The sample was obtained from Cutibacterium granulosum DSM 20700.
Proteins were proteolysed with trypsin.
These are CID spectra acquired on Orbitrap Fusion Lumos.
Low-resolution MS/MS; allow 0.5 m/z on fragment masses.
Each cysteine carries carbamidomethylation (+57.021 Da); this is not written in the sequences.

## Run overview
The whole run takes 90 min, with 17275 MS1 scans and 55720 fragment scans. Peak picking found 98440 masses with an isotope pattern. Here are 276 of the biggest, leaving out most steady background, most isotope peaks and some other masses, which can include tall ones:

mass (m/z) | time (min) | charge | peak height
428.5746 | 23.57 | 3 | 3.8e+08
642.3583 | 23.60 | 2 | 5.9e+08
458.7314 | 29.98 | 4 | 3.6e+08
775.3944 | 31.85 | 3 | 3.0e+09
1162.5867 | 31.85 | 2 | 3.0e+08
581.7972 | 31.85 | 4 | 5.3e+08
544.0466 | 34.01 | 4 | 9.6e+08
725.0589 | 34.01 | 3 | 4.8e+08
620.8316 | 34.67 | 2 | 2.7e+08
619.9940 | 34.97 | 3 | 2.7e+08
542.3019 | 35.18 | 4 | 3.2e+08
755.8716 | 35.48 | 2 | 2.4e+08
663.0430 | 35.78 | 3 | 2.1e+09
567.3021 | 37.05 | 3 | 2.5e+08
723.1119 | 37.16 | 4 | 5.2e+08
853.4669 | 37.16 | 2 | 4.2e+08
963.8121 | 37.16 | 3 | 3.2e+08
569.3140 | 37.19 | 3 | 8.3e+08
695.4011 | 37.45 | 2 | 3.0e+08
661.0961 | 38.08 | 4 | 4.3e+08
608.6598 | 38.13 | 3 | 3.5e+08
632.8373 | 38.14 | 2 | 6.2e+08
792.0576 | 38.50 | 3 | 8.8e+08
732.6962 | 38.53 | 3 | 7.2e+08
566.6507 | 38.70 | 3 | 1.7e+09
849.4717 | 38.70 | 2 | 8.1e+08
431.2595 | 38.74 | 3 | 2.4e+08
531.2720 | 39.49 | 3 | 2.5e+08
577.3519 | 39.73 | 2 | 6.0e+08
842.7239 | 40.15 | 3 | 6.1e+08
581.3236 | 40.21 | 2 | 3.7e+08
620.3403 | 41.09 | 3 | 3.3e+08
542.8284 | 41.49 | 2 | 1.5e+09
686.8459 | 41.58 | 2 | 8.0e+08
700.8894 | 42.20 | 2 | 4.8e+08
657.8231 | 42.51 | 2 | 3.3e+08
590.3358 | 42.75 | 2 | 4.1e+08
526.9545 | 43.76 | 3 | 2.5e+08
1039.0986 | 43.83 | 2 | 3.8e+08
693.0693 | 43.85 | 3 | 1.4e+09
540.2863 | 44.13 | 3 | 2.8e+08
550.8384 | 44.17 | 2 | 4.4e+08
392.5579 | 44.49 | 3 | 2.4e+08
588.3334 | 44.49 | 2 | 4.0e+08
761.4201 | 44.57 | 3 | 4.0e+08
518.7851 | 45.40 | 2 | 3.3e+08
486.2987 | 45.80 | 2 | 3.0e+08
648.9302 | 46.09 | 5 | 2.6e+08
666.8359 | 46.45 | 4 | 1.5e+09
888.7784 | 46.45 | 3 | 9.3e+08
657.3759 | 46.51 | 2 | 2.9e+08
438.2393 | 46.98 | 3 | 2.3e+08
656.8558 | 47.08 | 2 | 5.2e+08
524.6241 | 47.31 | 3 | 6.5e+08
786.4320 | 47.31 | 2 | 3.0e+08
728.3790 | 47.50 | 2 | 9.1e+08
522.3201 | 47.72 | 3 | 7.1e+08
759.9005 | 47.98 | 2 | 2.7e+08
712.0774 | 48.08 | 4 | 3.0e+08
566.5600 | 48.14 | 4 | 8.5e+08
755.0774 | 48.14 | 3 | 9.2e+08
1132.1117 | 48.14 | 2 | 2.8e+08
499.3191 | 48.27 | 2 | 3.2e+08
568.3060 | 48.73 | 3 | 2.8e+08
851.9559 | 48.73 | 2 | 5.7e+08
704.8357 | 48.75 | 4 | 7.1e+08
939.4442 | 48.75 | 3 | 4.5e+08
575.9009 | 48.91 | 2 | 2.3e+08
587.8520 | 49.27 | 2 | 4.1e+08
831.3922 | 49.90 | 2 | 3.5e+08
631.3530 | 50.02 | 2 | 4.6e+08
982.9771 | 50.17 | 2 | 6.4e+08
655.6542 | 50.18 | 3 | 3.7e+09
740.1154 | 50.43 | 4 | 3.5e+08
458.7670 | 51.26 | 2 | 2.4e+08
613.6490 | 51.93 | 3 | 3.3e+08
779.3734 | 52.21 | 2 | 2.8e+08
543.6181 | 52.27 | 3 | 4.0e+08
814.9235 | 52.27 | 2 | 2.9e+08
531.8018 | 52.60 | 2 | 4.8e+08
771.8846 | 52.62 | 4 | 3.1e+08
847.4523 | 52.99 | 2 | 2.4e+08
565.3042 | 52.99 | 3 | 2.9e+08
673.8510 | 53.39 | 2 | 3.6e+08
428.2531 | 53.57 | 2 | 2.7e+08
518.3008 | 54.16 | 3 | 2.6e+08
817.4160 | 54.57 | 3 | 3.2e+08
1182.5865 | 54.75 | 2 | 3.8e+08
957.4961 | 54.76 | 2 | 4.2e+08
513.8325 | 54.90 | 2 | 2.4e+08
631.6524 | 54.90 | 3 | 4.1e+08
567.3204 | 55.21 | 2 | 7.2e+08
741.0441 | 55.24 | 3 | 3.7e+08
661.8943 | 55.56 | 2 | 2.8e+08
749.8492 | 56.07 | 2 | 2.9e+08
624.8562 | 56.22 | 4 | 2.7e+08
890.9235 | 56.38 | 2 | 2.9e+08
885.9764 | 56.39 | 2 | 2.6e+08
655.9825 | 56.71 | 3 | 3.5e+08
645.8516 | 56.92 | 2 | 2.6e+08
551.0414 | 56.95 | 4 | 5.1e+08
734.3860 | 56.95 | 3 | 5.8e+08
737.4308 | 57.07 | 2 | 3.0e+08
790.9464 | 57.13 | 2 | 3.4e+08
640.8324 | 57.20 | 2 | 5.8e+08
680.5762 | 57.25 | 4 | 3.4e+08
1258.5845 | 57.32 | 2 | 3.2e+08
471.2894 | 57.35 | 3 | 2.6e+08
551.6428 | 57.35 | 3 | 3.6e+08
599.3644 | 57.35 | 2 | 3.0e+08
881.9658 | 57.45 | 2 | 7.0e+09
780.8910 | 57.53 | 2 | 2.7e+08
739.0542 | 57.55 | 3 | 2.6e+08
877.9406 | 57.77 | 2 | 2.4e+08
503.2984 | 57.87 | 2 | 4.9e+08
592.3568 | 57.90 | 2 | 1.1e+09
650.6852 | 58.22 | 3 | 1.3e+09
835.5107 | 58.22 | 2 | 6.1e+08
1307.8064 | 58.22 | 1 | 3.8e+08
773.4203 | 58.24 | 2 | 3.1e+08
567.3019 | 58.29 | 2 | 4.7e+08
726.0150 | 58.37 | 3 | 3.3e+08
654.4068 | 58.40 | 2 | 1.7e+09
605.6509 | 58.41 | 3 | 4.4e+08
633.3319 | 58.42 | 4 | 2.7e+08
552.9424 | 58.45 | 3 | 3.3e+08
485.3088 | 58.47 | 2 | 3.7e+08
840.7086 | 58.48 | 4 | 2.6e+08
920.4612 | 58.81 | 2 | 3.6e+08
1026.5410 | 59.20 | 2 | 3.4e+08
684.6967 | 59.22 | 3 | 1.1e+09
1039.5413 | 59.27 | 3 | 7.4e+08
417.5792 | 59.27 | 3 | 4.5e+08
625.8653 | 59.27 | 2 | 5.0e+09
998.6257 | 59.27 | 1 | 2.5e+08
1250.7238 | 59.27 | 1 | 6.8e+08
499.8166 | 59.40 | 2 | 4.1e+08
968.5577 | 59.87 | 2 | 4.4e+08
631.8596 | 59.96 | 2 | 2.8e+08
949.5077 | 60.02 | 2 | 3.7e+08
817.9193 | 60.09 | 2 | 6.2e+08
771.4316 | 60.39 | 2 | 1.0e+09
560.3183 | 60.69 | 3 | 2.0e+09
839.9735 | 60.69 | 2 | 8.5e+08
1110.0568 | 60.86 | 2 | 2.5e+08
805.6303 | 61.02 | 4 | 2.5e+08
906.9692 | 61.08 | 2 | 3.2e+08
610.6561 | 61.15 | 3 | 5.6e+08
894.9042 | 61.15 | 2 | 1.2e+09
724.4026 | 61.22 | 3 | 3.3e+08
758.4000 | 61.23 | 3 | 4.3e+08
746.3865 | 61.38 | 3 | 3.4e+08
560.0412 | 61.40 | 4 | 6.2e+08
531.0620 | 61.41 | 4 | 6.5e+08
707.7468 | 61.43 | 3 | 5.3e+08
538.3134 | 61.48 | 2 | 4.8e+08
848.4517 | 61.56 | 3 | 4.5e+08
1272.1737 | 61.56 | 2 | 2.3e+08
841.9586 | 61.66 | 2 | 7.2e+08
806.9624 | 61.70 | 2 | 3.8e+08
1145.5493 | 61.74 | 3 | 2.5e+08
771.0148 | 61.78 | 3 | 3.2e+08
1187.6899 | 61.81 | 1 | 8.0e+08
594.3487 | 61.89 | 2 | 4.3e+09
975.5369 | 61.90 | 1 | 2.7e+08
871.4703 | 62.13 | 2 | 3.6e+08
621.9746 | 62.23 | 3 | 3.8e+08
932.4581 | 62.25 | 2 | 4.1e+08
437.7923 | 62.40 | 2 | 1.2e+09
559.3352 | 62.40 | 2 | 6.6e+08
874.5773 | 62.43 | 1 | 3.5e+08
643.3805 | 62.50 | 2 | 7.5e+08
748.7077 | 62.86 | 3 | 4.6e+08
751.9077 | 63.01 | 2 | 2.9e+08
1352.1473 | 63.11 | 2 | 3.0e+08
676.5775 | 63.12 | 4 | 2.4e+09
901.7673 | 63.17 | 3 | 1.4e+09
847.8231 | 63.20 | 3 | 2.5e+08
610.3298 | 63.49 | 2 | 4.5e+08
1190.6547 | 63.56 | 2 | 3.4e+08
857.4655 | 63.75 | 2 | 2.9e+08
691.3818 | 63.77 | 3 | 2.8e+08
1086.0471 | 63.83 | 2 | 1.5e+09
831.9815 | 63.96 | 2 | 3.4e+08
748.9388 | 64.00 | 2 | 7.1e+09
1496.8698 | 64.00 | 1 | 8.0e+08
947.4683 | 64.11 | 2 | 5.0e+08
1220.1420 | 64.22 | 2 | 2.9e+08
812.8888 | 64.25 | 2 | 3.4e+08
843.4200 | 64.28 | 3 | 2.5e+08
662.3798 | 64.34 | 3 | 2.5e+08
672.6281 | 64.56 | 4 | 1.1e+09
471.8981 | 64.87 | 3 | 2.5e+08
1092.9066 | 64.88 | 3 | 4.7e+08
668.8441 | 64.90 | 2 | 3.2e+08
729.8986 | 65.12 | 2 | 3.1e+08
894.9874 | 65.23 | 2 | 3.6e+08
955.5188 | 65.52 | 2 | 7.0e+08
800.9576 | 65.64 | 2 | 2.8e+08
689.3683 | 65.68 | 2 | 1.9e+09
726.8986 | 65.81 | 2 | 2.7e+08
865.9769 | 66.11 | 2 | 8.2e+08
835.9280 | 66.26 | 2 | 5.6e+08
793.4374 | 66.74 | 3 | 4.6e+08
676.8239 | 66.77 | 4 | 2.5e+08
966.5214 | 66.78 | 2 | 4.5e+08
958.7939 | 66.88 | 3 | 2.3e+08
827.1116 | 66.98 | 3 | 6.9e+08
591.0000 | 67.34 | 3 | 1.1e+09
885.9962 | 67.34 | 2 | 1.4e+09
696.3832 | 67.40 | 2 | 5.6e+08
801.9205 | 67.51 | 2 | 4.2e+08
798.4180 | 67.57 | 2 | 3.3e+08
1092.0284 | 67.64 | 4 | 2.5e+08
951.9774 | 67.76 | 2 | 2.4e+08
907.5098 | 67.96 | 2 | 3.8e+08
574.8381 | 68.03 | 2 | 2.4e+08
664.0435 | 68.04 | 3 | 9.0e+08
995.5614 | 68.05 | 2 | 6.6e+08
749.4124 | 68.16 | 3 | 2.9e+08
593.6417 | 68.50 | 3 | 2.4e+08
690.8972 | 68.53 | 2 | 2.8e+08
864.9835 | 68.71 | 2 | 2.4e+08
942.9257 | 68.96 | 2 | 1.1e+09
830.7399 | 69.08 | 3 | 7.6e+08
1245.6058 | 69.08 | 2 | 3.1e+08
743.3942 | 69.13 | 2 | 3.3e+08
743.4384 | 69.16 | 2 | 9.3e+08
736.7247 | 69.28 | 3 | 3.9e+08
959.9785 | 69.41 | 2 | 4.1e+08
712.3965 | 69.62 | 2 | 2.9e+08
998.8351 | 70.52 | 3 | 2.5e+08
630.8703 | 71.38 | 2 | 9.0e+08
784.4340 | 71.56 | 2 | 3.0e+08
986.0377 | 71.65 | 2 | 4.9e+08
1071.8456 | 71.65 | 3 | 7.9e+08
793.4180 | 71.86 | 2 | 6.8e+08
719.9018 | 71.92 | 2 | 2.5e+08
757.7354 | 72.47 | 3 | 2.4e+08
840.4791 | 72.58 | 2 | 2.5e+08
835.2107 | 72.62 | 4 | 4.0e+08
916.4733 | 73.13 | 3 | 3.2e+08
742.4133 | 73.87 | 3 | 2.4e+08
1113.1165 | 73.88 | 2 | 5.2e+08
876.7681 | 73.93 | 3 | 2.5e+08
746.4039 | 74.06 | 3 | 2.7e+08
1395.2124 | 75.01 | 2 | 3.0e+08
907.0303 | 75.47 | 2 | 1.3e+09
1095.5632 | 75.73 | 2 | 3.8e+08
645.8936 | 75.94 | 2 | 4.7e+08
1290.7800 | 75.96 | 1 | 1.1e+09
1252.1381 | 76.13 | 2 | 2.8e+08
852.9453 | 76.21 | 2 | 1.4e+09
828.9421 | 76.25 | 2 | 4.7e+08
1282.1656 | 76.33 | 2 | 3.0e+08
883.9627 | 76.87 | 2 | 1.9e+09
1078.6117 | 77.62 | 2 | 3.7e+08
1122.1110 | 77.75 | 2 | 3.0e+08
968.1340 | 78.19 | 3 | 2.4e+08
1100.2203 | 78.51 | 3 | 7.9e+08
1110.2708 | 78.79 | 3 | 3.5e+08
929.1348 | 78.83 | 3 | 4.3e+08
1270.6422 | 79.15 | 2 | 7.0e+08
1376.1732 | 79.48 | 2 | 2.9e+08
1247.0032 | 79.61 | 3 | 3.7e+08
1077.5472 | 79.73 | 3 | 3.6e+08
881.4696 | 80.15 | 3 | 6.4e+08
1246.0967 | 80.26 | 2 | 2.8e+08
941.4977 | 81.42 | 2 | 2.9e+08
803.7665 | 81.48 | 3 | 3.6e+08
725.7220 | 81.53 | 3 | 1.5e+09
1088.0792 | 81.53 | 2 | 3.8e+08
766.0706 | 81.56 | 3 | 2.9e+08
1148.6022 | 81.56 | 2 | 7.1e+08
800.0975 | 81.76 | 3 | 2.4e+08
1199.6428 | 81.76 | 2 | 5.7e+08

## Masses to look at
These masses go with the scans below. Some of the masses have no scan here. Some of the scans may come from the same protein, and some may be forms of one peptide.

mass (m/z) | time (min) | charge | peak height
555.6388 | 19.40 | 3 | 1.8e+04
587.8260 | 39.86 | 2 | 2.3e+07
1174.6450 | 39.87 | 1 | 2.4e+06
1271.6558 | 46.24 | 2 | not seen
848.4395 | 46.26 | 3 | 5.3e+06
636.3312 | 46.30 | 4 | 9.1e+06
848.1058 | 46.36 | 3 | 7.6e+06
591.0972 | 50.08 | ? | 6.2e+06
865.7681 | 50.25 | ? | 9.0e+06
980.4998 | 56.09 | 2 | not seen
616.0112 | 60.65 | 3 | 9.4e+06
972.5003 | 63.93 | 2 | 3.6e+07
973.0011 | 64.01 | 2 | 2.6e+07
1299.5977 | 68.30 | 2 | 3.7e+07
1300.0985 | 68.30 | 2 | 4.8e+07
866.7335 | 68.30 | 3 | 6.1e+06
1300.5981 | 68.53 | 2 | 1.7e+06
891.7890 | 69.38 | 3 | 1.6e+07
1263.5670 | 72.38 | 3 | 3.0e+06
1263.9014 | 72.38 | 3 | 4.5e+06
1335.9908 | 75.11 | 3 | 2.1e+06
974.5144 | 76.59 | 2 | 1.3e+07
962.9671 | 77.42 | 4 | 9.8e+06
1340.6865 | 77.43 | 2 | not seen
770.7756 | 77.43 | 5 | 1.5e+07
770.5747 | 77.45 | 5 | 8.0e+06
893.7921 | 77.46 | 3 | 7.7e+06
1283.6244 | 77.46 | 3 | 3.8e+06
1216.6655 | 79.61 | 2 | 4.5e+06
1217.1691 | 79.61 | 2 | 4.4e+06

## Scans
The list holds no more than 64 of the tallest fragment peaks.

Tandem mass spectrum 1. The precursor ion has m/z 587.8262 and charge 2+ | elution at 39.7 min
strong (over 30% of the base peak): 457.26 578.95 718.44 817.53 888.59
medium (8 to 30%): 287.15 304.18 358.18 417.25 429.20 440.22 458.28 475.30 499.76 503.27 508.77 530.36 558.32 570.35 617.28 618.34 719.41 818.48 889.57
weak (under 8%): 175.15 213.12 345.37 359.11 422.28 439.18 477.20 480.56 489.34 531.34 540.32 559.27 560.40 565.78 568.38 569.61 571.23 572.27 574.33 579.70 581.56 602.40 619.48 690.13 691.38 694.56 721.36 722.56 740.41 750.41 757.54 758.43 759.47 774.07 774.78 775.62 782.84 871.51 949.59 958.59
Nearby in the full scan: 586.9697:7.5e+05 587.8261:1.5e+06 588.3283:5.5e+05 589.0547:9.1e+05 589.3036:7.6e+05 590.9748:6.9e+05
Call: TGQAVTSLLER, 99%
From: Fe-S osidoreductase (L860_08670, A0A9X5LSH9)
Fragment annotation: y1 175.15, b3 287.15, y2 304.18, b4 358.18, b4 isotope 359.11, y3 417.25, b5-18 439.18, b5-17 440.22, b5 457.26, b5 isotope 458.28, y9-18^2+ 499.76, y9^2+ 508.77, y4 530.36, y4 isotope 531.34, b6-18 540.32, b6 558.32, b6 isotope 559.27, p-18^2+ 578.95, y5 617.28, y5 isotope 618.34, y6 718.44, y6 isotope 719.41, b8-18 740.41, b8 758.43, y7 817.53, y7 isotope 818.48, y8 888.59, y8 isotope 889.57

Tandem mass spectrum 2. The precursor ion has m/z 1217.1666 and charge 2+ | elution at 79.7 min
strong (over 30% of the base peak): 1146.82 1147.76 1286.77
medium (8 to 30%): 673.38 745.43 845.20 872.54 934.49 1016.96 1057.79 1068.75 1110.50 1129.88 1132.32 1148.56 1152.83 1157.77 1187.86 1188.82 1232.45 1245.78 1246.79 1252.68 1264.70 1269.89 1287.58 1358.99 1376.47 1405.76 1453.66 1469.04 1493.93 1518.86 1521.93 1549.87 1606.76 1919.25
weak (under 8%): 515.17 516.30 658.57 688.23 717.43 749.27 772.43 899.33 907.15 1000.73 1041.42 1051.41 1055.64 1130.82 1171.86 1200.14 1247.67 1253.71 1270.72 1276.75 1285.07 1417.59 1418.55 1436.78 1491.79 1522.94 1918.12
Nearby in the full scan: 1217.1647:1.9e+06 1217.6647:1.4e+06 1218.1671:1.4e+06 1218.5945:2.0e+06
Call: VTSNLPIWYLVPDGIVQYINK selected as M+1, 50%; or VTSN[Deamidated]LPIWYLVPDGIVQYINK, 30%; or something else, 20%
From: Probable nicotinate-nucleotide adenylyltransferase (nadD, A0A9X5LTU7)
Fragment annotation (top candidate): b5 515.17, y8 934.49, b9-17 1057.79, y10 1146.82, y10 isotope 1147.76, b10 1187.86, b10 isotope 1188.82, y11 1245.78, y11 isotope 1246.79, b11-17 1269.89, b11-17 isotope 1270.72, b11 1286.77, b11 isotope 1287.58, y12 1358.99, y13 1521.93, y13 isotope 1522.94, y16 1918.12

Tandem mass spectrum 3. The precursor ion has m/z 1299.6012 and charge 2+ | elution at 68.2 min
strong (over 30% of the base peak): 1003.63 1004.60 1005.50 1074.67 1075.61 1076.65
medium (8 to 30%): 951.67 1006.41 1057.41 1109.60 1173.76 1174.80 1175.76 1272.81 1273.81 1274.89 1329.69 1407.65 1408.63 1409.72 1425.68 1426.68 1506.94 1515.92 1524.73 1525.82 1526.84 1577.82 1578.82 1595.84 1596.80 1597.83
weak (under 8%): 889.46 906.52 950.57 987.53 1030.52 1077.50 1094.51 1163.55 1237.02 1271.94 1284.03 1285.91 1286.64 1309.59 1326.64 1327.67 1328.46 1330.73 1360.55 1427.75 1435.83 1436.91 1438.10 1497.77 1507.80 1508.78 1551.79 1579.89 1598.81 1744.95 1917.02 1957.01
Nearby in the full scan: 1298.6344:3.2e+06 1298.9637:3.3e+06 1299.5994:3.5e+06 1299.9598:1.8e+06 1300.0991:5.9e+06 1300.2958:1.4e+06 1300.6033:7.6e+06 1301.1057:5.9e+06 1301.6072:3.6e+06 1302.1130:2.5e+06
Call: SYVDAFSDYDYVVAPSGSCVAAVR, 90%
From: Fe-S osidoreductase (L860_08670, A0A9X5LSH9)
Fragment annotation: y9-17 889.46, y9 906.52, y10 1003.63, b9-18 1030.52, y11 1074.67, b10 1163.55, y12 1173.76, y22^2+ 1174.80, y13 1272.81, y13 isotope 1273.81, b11-17 1309.59, b11 1326.64, b12-18 1407.65, b12 1425.68, y14 1435.83, y14 isotope 1436.91, b13 1524.73, b14-18 1577.82, b14 1595.84

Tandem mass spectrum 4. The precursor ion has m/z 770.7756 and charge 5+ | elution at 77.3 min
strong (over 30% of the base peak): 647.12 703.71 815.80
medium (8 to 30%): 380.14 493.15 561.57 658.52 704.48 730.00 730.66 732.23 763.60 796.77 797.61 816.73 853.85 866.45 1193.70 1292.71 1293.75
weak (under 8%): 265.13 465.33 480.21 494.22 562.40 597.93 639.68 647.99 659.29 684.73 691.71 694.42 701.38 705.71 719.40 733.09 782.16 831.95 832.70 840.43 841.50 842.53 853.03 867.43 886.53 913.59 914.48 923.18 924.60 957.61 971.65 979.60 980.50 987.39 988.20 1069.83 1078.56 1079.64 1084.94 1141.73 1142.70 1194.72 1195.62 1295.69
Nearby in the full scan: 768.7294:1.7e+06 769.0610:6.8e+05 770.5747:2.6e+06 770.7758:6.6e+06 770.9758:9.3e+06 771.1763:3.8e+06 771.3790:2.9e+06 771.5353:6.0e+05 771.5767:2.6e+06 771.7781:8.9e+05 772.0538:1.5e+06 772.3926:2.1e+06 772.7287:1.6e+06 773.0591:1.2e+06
Call: TYDLPEFLVDVLGVTDVGAYFPHSVTYHPSCHGR selected as M+1, 99%
From: Fe-S osidoreductase (L860_08670, A0A9X5LSH9)
Fragment annotation: b2 265.13, b3 380.14, b4 493.15, b4 isotope 494.22, b11^2+ 647.12, y17^3+ 658.52, b6-18 701.38, b12^2+ 703.71, b6 719.40, y19^3+ 730.00, b13^2+ 732.23, y20^3+ 763.60, y21^3+ 796.77, y22^3+ 815.80, b7 866.45, b7 isotope 867.43, b8 979.60, b8 isotope 980.50, b9 1078.56, b9 isotope 1079.64, b10 1193.70, b10 isotope 1194.72, b11 1292.71, b11 isotope 1293.75

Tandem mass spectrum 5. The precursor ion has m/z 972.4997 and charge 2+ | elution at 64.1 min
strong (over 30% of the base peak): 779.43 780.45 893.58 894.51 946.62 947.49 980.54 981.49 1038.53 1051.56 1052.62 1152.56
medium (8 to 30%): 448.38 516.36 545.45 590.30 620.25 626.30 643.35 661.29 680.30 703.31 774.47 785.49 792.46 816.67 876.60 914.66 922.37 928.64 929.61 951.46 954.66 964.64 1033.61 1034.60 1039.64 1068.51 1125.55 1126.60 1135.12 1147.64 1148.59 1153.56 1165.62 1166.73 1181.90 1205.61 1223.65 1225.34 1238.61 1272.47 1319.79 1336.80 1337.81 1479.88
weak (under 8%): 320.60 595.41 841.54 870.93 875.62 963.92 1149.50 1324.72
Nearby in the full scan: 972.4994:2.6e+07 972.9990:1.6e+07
Call: YLMTVIATASNPSFSVSR, 99%
From: Probable nicotinate-nucleotide adenylyltransferase (nadD, A0A9X5LTU7)
Fragment annotation: y4 448.38, b5-18 590.30, y5 595.41, b7-18 774.47, y7 779.43, y7 isotope 780.45, b7 792.46, y8 or b8 893.58, b9-18 946.62, b9-18 isotope 947.49, b9 964.64, y9 980.54, y9 isotope 981.49, b10-18 1033.61, b10-18 isotope 1034.60, y10 1051.56, y10 isotope 1052.62, b11-18 1147.64, b11-17 1148.59, b11-17 isotope 1149.50, y11 1152.56, y11 isotope 1153.56, b11 1165.62, y12-18 1205.61, y12 1223.65, y13 1336.80

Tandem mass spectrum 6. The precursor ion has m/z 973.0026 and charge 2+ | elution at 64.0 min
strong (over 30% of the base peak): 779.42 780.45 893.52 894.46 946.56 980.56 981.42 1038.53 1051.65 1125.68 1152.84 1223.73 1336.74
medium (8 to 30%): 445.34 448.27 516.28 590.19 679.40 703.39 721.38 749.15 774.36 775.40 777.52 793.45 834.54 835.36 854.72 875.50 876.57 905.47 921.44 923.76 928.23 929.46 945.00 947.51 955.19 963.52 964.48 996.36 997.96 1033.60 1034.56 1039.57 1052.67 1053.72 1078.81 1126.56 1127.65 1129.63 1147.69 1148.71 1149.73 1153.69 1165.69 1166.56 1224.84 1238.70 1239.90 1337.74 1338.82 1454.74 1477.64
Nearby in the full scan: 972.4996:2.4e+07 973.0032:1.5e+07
Call: YLMTVIATASNPSFSVSR selected as M+1, 95%; or YLMTVIATASN[Deamidated]PSFSVSR, 5%
From: Probable nicotinate-nucleotide adenylyltransferase (nadD, A0A9X5LTU7)
Fragment annotation (top candidate): y4 448.27, b6-18 703.39, b6 721.38, y7 779.42, y16^2+ 834.54, b8-18 or y8-18 875.50, y8 or b8 893.52, b9-18 946.56, b9-18 isotope 947.51, y9 980.56, y9 isotope 981.42, b10-18 or y10-18 1033.60, y10 or b10 1051.65, b11-18 1147.69, b11-17 1148.71, b11-17 isotope 1149.73, y11 1152.84, y11 isotope 1153.69, b11 1165.69, b11 isotope 1166.56, y12 1223.73, y12 isotope 1224.84, y13 1336.74, y13 isotope 1337.74

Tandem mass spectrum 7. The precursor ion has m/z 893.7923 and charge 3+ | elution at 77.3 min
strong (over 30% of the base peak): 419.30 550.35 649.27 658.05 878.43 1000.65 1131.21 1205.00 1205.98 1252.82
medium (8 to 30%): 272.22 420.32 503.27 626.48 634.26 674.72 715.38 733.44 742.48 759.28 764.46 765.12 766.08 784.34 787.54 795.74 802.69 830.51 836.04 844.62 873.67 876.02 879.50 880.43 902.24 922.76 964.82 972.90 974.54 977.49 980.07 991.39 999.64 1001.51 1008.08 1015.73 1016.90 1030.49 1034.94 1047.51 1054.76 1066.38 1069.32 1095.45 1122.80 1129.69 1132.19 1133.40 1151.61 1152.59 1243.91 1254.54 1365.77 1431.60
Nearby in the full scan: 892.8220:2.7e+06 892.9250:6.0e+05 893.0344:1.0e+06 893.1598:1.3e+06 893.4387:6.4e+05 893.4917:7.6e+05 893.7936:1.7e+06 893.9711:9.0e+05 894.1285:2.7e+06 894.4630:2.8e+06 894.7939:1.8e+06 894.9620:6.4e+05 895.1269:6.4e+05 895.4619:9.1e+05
Call: VGRPGQGMTVALFITCINDVMFPR, 90%
From: Fe-S osidoreductase (L860_08670, A0A9X5LSH9)
Fragment annotation: y2 272.22, y3 419.30, y3 isotope 420.32, y4 550.35, y5 649.27, b13^2+ 658.05, y6 764.46, b15^2+ 765.12, b16-18^2+ or y22-18^3+ 836.04, y7 878.43, y8-17 974.54, b21^2+ 1131.21, y9 1151.61, y9 isotope 1152.59, b22^2+ 1205.00, y10 1252.82, y11 1365.77

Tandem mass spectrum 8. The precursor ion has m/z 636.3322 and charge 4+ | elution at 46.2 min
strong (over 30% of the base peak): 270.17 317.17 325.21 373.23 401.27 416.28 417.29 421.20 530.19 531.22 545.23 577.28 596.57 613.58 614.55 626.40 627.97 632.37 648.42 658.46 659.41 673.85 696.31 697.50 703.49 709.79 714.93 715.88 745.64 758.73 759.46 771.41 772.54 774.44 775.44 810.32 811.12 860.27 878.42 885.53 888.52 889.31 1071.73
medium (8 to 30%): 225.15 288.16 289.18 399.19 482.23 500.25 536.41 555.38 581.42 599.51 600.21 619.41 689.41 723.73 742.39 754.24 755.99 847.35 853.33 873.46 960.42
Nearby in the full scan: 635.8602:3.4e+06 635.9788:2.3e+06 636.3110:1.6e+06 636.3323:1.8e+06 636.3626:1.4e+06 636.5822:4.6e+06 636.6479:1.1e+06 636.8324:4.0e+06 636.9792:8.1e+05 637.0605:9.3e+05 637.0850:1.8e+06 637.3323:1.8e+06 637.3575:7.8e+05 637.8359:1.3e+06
Call: LGVMGGTFDPIHHGHLVAASEVAAR, 99%
From: Probable nicotinate-nucleotide adenylyltransferase (nadD, A0A9X5LTU7)
Fragment annotation: b3 270.17, y3 317.17, y4-17 399.19, b4 401.27, y4 416.28, y5 545.23, b12^2+ 613.58, y6 632.37, y13^2+ 659.41, y7 703.49, y22^3+ 758.73, y8 774.44, y8 isotope 775.44, y9 873.46, b9 878.42, y21^2+ 1071.73

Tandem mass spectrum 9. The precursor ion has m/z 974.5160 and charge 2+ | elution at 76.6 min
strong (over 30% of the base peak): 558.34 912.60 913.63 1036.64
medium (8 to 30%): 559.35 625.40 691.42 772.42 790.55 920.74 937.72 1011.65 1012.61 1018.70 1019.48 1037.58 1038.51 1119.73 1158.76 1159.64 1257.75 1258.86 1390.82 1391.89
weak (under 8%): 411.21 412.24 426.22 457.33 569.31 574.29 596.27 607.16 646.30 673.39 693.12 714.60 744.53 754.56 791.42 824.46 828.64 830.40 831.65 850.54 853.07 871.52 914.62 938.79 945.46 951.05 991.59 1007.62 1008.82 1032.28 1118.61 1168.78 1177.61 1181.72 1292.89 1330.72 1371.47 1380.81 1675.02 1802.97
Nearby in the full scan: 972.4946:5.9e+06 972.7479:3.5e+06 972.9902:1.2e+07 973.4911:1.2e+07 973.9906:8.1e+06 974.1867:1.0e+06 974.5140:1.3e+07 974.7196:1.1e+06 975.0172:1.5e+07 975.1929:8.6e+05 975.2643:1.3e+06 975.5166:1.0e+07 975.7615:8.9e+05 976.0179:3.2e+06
Call: FSLDEVVFVPTGVPWQK, 90%
From: Probable nicotinate-nucleotide adenylyltransferase (nadD, A0A9X5LTU7)
Fragment annotation: y4 558.34, y4 isotope 559.35, b5-18 574.29, b6-18 673.39, b6 691.42, y6 714.60, b7-18 772.42, b7 790.55, b7 isotope 791.42, y8 912.60, y8 isotope 913.63, b8 937.72, b8 isotope 938.79, y9 1011.65, y9 isotope 1012.61, b9-18 1018.70, b9 1036.64, b9 isotope 1037.58, y10 1158.76, y11 1257.75, b13 1390.82, b13 isotope 1391.89

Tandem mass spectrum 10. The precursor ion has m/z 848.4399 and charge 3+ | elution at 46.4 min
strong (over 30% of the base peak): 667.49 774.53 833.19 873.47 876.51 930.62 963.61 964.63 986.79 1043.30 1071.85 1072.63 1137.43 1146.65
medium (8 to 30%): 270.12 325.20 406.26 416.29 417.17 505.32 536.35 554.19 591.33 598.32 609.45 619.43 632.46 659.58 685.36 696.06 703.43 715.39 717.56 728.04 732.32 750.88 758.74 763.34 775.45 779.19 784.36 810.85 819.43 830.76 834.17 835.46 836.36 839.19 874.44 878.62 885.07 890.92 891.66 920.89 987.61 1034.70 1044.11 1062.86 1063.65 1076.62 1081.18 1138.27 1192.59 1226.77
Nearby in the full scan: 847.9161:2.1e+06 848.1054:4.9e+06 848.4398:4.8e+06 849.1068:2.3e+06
Call: LGVMGGTFDPIHHGHLVAASEVAAR selected as M+1, 99%
From: Probable nicotinate-nucleotide adenylyltransferase (nadD, A0A9X5LTU7)
Fragment annotation: b3 270.12, y4 416.29, b7-18 598.32, y6 632.46, y13^2+ 659.58, y20^3+ 696.06, y7 703.43, y14^2+ 728.04, y22^3+ 758.74, b8 763.34, y8 774.53, y8 isotope 775.45, b15^2+ 779.19, y24^3+ 810.85, y16^2+ 833.19, b16^2+ 835.46, y9 873.47, y9 isotope 874.44, b9 878.62, b17^2+ 885.07, y17^2+ 890.92, b18^2+ 920.89, y10 986.79, y10 isotope 987.61, y20^2+ 1043.30, y21^2+ 1071.85, y22^2+ 1137.43

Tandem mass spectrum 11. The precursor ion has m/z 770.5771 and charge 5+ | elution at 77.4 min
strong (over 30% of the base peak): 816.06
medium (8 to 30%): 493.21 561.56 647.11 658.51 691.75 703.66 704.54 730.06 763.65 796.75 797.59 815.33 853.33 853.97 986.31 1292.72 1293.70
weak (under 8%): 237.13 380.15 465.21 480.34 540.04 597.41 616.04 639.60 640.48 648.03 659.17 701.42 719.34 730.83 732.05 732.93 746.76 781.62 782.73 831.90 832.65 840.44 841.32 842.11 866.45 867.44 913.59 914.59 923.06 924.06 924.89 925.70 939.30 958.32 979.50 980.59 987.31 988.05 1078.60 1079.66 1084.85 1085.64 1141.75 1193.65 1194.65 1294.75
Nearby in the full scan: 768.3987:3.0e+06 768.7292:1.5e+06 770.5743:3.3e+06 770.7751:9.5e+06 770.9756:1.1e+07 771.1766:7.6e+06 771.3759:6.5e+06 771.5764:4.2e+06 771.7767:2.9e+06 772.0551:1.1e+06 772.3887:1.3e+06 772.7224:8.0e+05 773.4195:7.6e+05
Call: TYDLPEFLVDVLGVTDVGAYFPHSVTYHPSCHGR, 99%
From: Fe-S osidoreductase (L860_08670, A0A9X5LSH9)
Fragment annotation: a2 237.13, b3 380.15, b4 493.21, b11^2+ 647.11, y17^3+ 658.51, y18^3+ 691.75, b6-18 701.42, b12^2+ 703.66, b6 719.34, y19^3+ 730.06, y20^3+ 763.65, y21^3+ 796.75, y23^3+ 853.33, b7 866.45, b7 isotope 867.44, b8 979.50, b8 isotope 980.59, b9 1078.60, b9 isotope 1079.66, b10 1193.65, b10 isotope 1194.65, b11 1292.72, b11 isotope 1293.70

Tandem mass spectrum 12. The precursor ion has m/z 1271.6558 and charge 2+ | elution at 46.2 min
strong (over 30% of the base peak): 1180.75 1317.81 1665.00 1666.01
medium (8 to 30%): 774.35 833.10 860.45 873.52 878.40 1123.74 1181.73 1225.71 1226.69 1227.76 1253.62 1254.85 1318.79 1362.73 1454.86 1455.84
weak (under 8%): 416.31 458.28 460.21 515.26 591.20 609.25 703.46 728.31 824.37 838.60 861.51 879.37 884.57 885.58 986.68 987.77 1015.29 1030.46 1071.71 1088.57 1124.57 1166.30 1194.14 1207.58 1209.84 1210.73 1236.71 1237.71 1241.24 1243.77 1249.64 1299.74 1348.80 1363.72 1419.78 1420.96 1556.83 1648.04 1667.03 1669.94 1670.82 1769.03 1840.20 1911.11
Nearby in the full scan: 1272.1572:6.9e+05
The same neutral mass as scan 8, in a different charge state and at about the same time. Recurring here: that scan's b9, y4, y7, y8 and y9.
Call: LGVMGGTFDPIHHGHLVAASEVAAR, 99%
From: Probable nicotinate-nucleotide adenylyltransferase (nadD, A0A9X5LTU7)
Fragment annotation: y4 416.31, b5 458.28, b6 515.26, y7 703.46, y8 774.35, y16^2+ 833.10, b9-18 860.45, y9 873.52, b9 878.40, b9 isotope 879.37, y10 986.68, y10 isotope 987.77, b11 1088.57, y11 1123.74, y11 isotope 1124.57, y12 1180.75, y12 isotope 1181.73, b12 1225.71, b12 isotope 1226.69, y13-18 1299.74, y13 1317.81, y13 isotope 1318.79, b13 1362.73, b13 isotope 1363.72, b14 1419.78, b14 isotope 1420.96, y14 1454.86, y14 isotope 1455.84, b15 1556.83, y16-17 1648.04, y16 1665.00, y16 isotope 1666.01, b16 1669.94, b16 isotope 1670.82, b17 1769.03, b19 1911.11

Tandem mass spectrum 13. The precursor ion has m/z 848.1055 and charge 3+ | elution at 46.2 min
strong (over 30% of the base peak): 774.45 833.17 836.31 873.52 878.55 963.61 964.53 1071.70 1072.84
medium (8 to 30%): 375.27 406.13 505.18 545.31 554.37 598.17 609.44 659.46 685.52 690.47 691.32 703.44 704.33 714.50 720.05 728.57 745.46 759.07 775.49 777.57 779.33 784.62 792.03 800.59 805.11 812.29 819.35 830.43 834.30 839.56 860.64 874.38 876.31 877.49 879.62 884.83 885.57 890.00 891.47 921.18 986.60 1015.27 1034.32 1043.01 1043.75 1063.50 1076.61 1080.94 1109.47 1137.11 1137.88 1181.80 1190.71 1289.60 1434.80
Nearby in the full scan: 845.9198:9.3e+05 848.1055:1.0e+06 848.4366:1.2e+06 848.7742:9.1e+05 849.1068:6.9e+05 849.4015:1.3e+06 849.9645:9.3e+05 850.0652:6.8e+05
The same neutral mass as scan 12, in a different charge state and at about the same time. Recurring here: scan 12's b9, y7, y8, y9, y10 and y16^2+.
Call: LGVMGGTFDPIHHGHLVAASEVAAR, 99%
From: Probable nicotinate-nucleotide adenylyltransferase (nadD, A0A9X5LTU7)
Fragment annotation: y5 545.31, y13^2+ 659.46, y7 703.44, b8-18 745.46, y8 774.45, y8 isotope 775.49, y15^2+ 784.62, y16^2+ 833.17, y9 873.52, y9 isotope 874.38, b9 878.55, b9 isotope 879.62, y10 986.60, y20^2+ 1043.01, y21^2+ 1071.70, y22^2+ 1137.11

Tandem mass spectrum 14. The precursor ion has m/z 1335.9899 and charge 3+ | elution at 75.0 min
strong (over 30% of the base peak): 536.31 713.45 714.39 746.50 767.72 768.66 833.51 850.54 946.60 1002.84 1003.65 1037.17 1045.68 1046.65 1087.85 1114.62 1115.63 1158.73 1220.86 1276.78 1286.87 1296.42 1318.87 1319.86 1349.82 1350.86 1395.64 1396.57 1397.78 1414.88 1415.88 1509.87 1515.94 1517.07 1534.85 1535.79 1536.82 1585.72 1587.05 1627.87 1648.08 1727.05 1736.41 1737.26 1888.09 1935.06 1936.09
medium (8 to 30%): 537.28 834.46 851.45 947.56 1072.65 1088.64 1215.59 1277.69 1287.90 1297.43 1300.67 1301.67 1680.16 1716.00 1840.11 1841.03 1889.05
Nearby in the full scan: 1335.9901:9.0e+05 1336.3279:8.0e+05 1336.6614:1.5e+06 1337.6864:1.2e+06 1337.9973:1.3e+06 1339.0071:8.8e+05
Call: RTYDLPEFLVDVLGVTDVGAYFPHSVTYHPSCHGR selected as M+1, 35%; or something else, 65%
From: Fe-S osidoreductase (L860_08670, A0A9X5LSH9), if the peptide is right
Fragment annotation: b4 536.31, y6 713.45, y6 isotope 714.39, b6 746.50, y7 850.54, y7 isotope 851.45, b19^2+ 1045.68, y9 1114.62, y11 1300.67, y11 isotope 1301.67, b11 1349.82, y13 1534.85, y13 isotope 1535.79

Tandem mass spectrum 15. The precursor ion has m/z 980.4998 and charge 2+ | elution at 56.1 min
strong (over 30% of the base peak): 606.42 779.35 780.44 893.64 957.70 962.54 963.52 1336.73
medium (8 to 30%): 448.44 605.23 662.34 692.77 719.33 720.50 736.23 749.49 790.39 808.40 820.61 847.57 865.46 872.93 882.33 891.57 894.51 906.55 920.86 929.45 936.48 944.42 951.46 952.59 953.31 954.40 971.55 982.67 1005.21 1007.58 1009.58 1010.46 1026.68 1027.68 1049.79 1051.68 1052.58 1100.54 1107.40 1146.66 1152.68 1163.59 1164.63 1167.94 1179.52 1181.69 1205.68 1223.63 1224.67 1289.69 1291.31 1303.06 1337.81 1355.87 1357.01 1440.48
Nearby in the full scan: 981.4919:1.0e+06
Compared with scan 5, the neutral mass is about 16.00 Da heavier. Recurring here: that scan's y4, y7, y10, y11, y12 and y13. Moved by the same mass: that scan's b7 to 808.40, b11 to 1181.69.
Call: YLM[Oxidation]TVIATASNPSFSVSR, 90%
From: Probable nicotinate-nucleotide adenylyltransferase (nadD, A0A9X5LTU7)
Fragment annotation: y4 448.44, b5-18 606.42, b6-18 719.33, y7 779.35, y7 isotope 780.44, b7-18 790.39, b7 808.40, b8-18 891.57, y8 893.64, y8 isotope 894.51, b9-18 962.54, b9-18 isotope 963.52, p-18^2+ 971.55, y10 1051.68, y10 isotope 1052.58, y11 1152.68, b11-18 1163.59, b11 1181.69, y12-18 1205.68, y12 1223.63, y12 isotope 1224.67, y13 1336.73, y13 isotope 1337.81

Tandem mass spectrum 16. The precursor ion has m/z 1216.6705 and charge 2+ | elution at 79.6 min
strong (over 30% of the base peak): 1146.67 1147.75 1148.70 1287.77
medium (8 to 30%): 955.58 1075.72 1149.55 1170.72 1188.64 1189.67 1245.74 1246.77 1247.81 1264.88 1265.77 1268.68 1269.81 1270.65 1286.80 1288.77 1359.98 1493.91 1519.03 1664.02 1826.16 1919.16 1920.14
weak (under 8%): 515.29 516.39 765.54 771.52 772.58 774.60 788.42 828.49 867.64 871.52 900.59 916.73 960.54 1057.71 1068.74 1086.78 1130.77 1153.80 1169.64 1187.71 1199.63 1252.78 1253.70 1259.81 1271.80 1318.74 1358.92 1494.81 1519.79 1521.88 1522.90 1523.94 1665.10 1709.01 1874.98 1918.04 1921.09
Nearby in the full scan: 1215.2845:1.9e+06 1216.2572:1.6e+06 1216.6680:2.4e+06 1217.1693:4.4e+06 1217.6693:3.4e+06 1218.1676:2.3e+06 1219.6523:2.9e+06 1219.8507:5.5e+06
Call: VTSNLPIWYLVPDGIVQYINK, 90%
From: Probable nicotinate-nucleotide adenylyltransferase (nadD, A0A9X5LTU7)
Fragment annotation: b5 515.29, b9-17 1057.71, y10 1146.67, b10-18 1169.64, b10-17 1170.72, b10 1187.71, y11 1245.74, b11-18 1268.68, b11-17 1269.81, b11-17 isotope 1270.65, b11 1286.80, y12 1358.92, y13 1521.88, y16 1918.04

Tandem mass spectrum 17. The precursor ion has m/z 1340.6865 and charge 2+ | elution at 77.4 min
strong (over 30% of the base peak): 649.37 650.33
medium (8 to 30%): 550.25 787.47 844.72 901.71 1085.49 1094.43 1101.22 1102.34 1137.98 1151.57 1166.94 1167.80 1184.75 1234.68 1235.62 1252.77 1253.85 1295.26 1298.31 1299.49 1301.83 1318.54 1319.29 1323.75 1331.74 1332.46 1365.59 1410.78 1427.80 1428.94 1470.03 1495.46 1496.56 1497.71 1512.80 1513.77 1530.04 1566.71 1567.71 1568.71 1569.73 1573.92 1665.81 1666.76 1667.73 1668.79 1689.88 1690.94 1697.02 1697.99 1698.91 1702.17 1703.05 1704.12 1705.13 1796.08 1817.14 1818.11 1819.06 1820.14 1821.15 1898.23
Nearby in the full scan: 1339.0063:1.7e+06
Call: VGRPGQGMTVALFITCINDVMFPR selected as M+1, 90%
From: Fe-S osidoreductase (L860_08670, A0A9X5LSH9)
Fragment annotation: y4 550.25, y5 649.37, y5 isotope 650.33, y9 1151.57, b12 1167.80, y10-18 1234.68, y10-18 isotope 1235.62, y10 1252.77, y11 1365.59, b14-17 1410.78, b14 1427.80, b14 isotope 1428.94, y12 1512.80, y12 isotope 1513.77, y14 1697.02, y14 isotope 1697.99, y15 1796.08

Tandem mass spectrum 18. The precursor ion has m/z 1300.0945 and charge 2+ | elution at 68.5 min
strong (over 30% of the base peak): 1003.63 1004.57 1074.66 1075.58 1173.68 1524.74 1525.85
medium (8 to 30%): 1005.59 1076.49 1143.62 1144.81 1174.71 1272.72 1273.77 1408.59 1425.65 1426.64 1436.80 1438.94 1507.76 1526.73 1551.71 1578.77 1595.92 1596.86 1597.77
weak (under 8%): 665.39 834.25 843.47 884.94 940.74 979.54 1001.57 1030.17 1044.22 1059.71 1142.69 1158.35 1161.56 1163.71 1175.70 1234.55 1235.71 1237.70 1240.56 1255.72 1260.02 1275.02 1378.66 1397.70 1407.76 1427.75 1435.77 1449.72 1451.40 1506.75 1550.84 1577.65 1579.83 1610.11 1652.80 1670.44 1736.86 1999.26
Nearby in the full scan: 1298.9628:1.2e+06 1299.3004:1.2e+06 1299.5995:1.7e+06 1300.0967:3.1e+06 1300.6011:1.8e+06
Call: SYVDAFSDYDYVVAPSGSCVAAVR selected as M+1, 40%; or something else, 60%
From: Fe-S osidoreductase (L860_08670, A0A9X5LSH9), if the peptide is right
Fragment annotation: b6-18 665.39, y10 1003.63, y10 isotope 1004.57, y11 1074.66, y11 isotope 1075.58, y12 1173.68, y12 isotope 1174.71, y13-17 1255.72, y13 1272.72, y13 isotope 1273.77, a12 1397.70, b12-18 1407.76, b12-17 1408.59, b12 1425.65, b12 isotope 1426.64, y14 1435.77, b13-18 1506.75, b13 1524.74, b13 isotope 1525.85, y15 1550.84, y15 isotope 1551.71, b14-17 1578.77, b14-17 isotope 1579.83, b14 1595.92

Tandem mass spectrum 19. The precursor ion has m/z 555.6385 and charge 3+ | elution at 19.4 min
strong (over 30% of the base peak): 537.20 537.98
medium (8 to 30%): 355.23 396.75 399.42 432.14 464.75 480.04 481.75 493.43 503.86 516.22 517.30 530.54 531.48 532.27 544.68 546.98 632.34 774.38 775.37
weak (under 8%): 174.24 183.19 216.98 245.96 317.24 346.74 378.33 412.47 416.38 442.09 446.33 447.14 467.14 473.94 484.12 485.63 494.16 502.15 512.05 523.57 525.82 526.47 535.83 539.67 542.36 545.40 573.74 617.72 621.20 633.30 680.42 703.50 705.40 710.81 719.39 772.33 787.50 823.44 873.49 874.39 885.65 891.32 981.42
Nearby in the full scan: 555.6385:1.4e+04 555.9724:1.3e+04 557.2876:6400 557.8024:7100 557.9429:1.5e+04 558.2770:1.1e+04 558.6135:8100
Compared with scan 13, this peptide measures about 877.40 Da lighter. Recurring here: scan 13's y5, y7 and y8.
Call: PIHHGHLVAASEVAAR, 99%
From: Probable nicotinate-nucleotide adenylyltransferase (nadD, A0A9X5LTU7)
Fragment annotation: a2 183.19, y3 317.24, b7^2+ 396.75, y4 416.38, b8^2+ 446.33, b9^2+ 481.75, b10^2+ 517.30, b5 542.36, y5 545.40, y6 632.34, y6 isotope 633.30, y7 703.50, y8 774.38

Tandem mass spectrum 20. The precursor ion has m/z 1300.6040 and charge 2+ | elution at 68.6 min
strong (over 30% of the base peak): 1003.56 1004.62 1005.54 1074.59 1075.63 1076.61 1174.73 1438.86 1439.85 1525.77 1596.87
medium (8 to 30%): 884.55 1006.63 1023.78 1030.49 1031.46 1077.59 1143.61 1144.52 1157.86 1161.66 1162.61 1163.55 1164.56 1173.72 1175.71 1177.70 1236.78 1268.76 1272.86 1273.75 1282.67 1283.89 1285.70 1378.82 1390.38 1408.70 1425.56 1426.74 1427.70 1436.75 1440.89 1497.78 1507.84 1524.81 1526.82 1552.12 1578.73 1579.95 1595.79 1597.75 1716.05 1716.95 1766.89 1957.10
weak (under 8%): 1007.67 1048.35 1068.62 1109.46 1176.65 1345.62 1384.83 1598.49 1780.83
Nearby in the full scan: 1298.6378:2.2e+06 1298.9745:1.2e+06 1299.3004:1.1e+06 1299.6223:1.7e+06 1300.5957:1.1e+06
Call: SYVDAFSDYDYVVAPSGSCVAAVR selected as M+2, 90%
From: Fe-S osidoreductase (L860_08670, A0A9X5LSH9)
Fragment annotation: y10 1003.56, b9-18 1030.49, b9 1048.35, y11 1074.59, b10 1163.55, b10 isotope 1164.56, y12 1173.72, y22^2+ 1174.73, y13 1272.86, y13 isotope 1273.75, b12 1425.56, b13 1524.81, b14 1595.79

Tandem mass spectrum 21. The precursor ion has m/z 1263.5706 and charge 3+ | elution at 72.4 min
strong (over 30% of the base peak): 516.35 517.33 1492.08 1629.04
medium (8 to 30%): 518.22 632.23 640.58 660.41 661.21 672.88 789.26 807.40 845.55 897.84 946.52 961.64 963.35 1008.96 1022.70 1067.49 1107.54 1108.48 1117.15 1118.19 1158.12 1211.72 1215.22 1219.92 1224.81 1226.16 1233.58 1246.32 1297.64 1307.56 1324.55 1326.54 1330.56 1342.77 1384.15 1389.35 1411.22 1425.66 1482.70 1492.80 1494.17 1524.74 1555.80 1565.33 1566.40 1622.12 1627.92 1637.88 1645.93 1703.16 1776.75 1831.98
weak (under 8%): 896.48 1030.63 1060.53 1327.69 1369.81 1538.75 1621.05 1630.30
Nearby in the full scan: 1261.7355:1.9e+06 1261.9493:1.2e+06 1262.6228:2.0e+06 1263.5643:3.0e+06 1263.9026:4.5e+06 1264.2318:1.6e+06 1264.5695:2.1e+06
Call: LGCTVEFPYEQTCCGQITTNTGYFDETVPMIR selected as M+1, 75%; or LGCTVEFPYEQTCCGQITTN[Deamidated]TGYFDETVPMIR, 10%; or something else, 15%
From: Fe-S osidoreductase (L860_08670, A0A9X5LSH9)
Fragment annotation (top candidate): y4 516.35, b6 660.41, b7 807.40, y7 845.55, b17^2+ 1022.70, b9 1067.49, y9 1107.54, y9 isotope 1108.48, b11-17 1307.56, b11 1324.55, y11 1327.69, b12 1425.66, y13-18 1524.74, y26-18^2+ 1555.80, b28-18^2+ 1627.92, y27^2+ 1629.04

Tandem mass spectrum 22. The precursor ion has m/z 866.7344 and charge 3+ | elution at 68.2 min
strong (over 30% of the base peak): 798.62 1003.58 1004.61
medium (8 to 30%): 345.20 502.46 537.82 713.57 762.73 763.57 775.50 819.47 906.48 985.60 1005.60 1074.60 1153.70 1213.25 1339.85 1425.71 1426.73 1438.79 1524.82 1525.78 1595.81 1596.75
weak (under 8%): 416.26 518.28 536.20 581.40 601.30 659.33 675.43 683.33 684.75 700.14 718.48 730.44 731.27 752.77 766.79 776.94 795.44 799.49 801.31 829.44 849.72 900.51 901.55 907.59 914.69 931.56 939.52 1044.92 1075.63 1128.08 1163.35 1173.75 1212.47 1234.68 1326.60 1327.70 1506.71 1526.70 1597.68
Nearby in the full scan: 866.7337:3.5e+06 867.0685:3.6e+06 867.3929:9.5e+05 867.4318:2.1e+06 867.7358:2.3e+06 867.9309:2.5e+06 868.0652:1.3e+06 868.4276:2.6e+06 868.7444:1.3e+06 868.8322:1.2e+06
Same neutral mass as scan 3, at another charge and at about the same time. Recurring here: that scan's b11, b12, b13, b14, y9, y10, y11 and y12.
Call: SYVDAFSDYDYVVAPSGSCVAAVR, 99%
From: Fe-S osidoreductase (L860_08670, A0A9X5LSH9)
Fragment annotation: y3 345.20, y4 416.26, y10^2+ 502.46, b5-18 518.28, b5 536.20, y11^2+ 537.82, y6 675.43, b6 683.33, b12^2+ 713.57, y14^2+ 718.48, b13^2+ 762.73, b14^2+ 798.62, y8 819.47, y9 906.48, y9 isotope 907.59, y10-18 985.60, y10 1003.58, y10 isotope 1004.61, y11 1074.60, y11 isotope 1075.63, y12 1173.75, b11 1326.60, b11 isotope 1327.70, b12 1425.71, b12 isotope 1426.73, b13-18 1506.71, b13 1524.82, b13 isotope 1525.78, b14 1595.81, b14 isotope 1596.75

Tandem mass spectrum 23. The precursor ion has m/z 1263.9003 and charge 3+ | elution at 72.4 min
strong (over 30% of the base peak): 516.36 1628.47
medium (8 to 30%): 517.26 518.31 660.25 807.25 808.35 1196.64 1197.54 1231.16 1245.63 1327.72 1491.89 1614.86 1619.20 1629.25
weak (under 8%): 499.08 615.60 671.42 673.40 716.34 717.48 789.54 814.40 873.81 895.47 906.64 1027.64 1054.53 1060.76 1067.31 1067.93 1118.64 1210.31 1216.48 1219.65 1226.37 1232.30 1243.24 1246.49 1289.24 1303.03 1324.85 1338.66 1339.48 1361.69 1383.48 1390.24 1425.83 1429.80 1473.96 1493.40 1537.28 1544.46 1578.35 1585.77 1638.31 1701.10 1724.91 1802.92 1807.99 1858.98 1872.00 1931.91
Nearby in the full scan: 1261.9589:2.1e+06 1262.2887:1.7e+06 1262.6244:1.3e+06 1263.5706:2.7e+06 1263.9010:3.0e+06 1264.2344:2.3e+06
Call: LGCTVEFPYEQTCCGQITTNTGYFDETVPMIR selected as M+2, 75%; or LGCTVEFPYEQTCCGQITTN[Deamidated]TGYFDETVPMIR selected as M+1, 10%; or something else, 15%
From: Fe-S osidoreductase (L860_08670, A0A9X5LSH9)
Fragment annotation (top candidate): y4 516.36, y4 isotope 517.26, y5 615.60, b6 660.25, y6 716.34, b7-18 789.54, b7 807.25, b7 isotope 808.35, b10 1196.64, b10 isotope 1197.54, b21^2+ 1231.16, y11 1327.72, b12 1425.83, b27-18^2+ 1578.35, b13 1585.77, b15 1802.92

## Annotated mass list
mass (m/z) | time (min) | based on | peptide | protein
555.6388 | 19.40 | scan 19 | PIHHGHLVAASEVAAR | nadD
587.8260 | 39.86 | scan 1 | TGQAVTSLLER | Fe-S osidoreductase (A0A9X5LSH9)
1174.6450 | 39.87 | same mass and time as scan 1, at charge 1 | TGQAVTSLLER | Fe-S osidoreductase (A0A9X5LSH9)
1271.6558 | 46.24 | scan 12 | LGVMGGTFDPIHHGHLVAASEVAAR | nadD
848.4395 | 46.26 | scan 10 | LGVMGGTFDPIHHGHLVAASEVAAR selected as M+1 | nadD
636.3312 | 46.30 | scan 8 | LGVMGGTFDPIHHGHLVAASEVAAR | nadD
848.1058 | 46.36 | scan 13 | LGVMGGTFDPIHHGHLVAASEVAAR | nadD
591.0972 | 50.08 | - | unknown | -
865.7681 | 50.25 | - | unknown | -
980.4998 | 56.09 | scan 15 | YLM[Oxidation]TVIATASNPSFSVSR | nadD
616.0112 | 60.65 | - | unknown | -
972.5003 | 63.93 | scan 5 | YLMTVIATASNPSFSVSR | nadD
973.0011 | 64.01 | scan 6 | YLMTVIATASNPSFSVSR selected as M+1 | nadD
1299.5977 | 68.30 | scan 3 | SYVDAFSDYDYVVAPSGSCVAAVR | Fe-S osidoreductase (A0A9X5LSH9)
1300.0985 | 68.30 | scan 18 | SYVDAFSDYDYVVAPSGSCVAAVR selected as M+1 (only a guess) | Fe-S osidoreductase (A0A9X5LSH9), if the peptide is right
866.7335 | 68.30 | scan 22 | SYVDAFSDYDYVVAPSGSCVAAVR | Fe-S osidoreductase (A0A9X5LSH9)
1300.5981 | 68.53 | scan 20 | SYVDAFSDYDYVVAPSGSCVAAVR selected as M+2 | Fe-S osidoreductase (A0A9X5LSH9)
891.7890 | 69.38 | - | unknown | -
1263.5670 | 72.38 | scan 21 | LGCTVEFPYEQTCCGQITTNTGYFDETVPMIR selected as M+1 (uncertain) | Fe-S osidoreductase (A0A9X5LSH9)
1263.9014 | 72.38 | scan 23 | LGCTVEFPYEQTCCGQITTNTGYFDETVPMIR selected as M+2 (uncertain) | Fe-S osidoreductase (A0A9X5LSH9)
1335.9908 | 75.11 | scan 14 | RTYDLPEFLVDVLGVTDVGAYFPHSVTYHPSCHGR selected as M+1 (only a guess) | Fe-S osidoreductase (A0A9X5LSH9), if the peptide is right
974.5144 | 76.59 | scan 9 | FSLDEVVFVPTGVPWQK | nadD
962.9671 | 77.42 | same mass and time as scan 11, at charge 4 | TYDLPEFLVDVLGVTDVGAYFPHSVTYHPSCHGR | Fe-S osidoreductase (A0A9X5LSH9)
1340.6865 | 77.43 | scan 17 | VGRPGQGMTVALFITCINDVMFPR selected as M+1 | Fe-S osidoreductase (A0A9X5LSH9)
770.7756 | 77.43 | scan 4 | TYDLPEFLVDVLGVTDVGAYFPHSVTYHPSCHGR selected as M+1 | Fe-S osidoreductase (A0A9X5LSH9)
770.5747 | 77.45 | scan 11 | TYDLPEFLVDVLGVTDVGAYFPHSVTYHPSCHGR | Fe-S osidoreductase (A0A9X5LSH9)
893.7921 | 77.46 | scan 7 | VGRPGQGMTVALFITCINDVMFPR | Fe-S osidoreductase (A0A9X5LSH9)
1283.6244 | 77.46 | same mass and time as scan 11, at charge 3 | TYDLPEFLVDVLGVTDVGAYFPHSVTYHPSCHGR | Fe-S osidoreductase (A0A9X5LSH9)
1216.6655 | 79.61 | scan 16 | VTSNLPIWYLVPDGIVQYINK | nadD
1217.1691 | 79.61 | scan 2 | VTSNLPIWYLVPDGIVQYINK selected as M+1 (uncertain) | nadD

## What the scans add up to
- Scans 1, 3, 4, 7, 11, 17, 20, 21, 22 and 23: 5 peptides of Fe-S osidoreductase (L860_08670, A0A9X5LSH9). These scans cover residues 10-100 and 126-159 of its 260 residues. Scans 14 and 18 may belong here too.
- Scans 2, 5, 6, 8, 9, 10, 12, 13, 15, 16 and 19: 5 peptides of Probable nicotinate-nucleotide adenylyltransferase (nadD, A0A9X5LTU7). These scans cover residues 19-60, 72-89 and 186-206 of its 212 residues.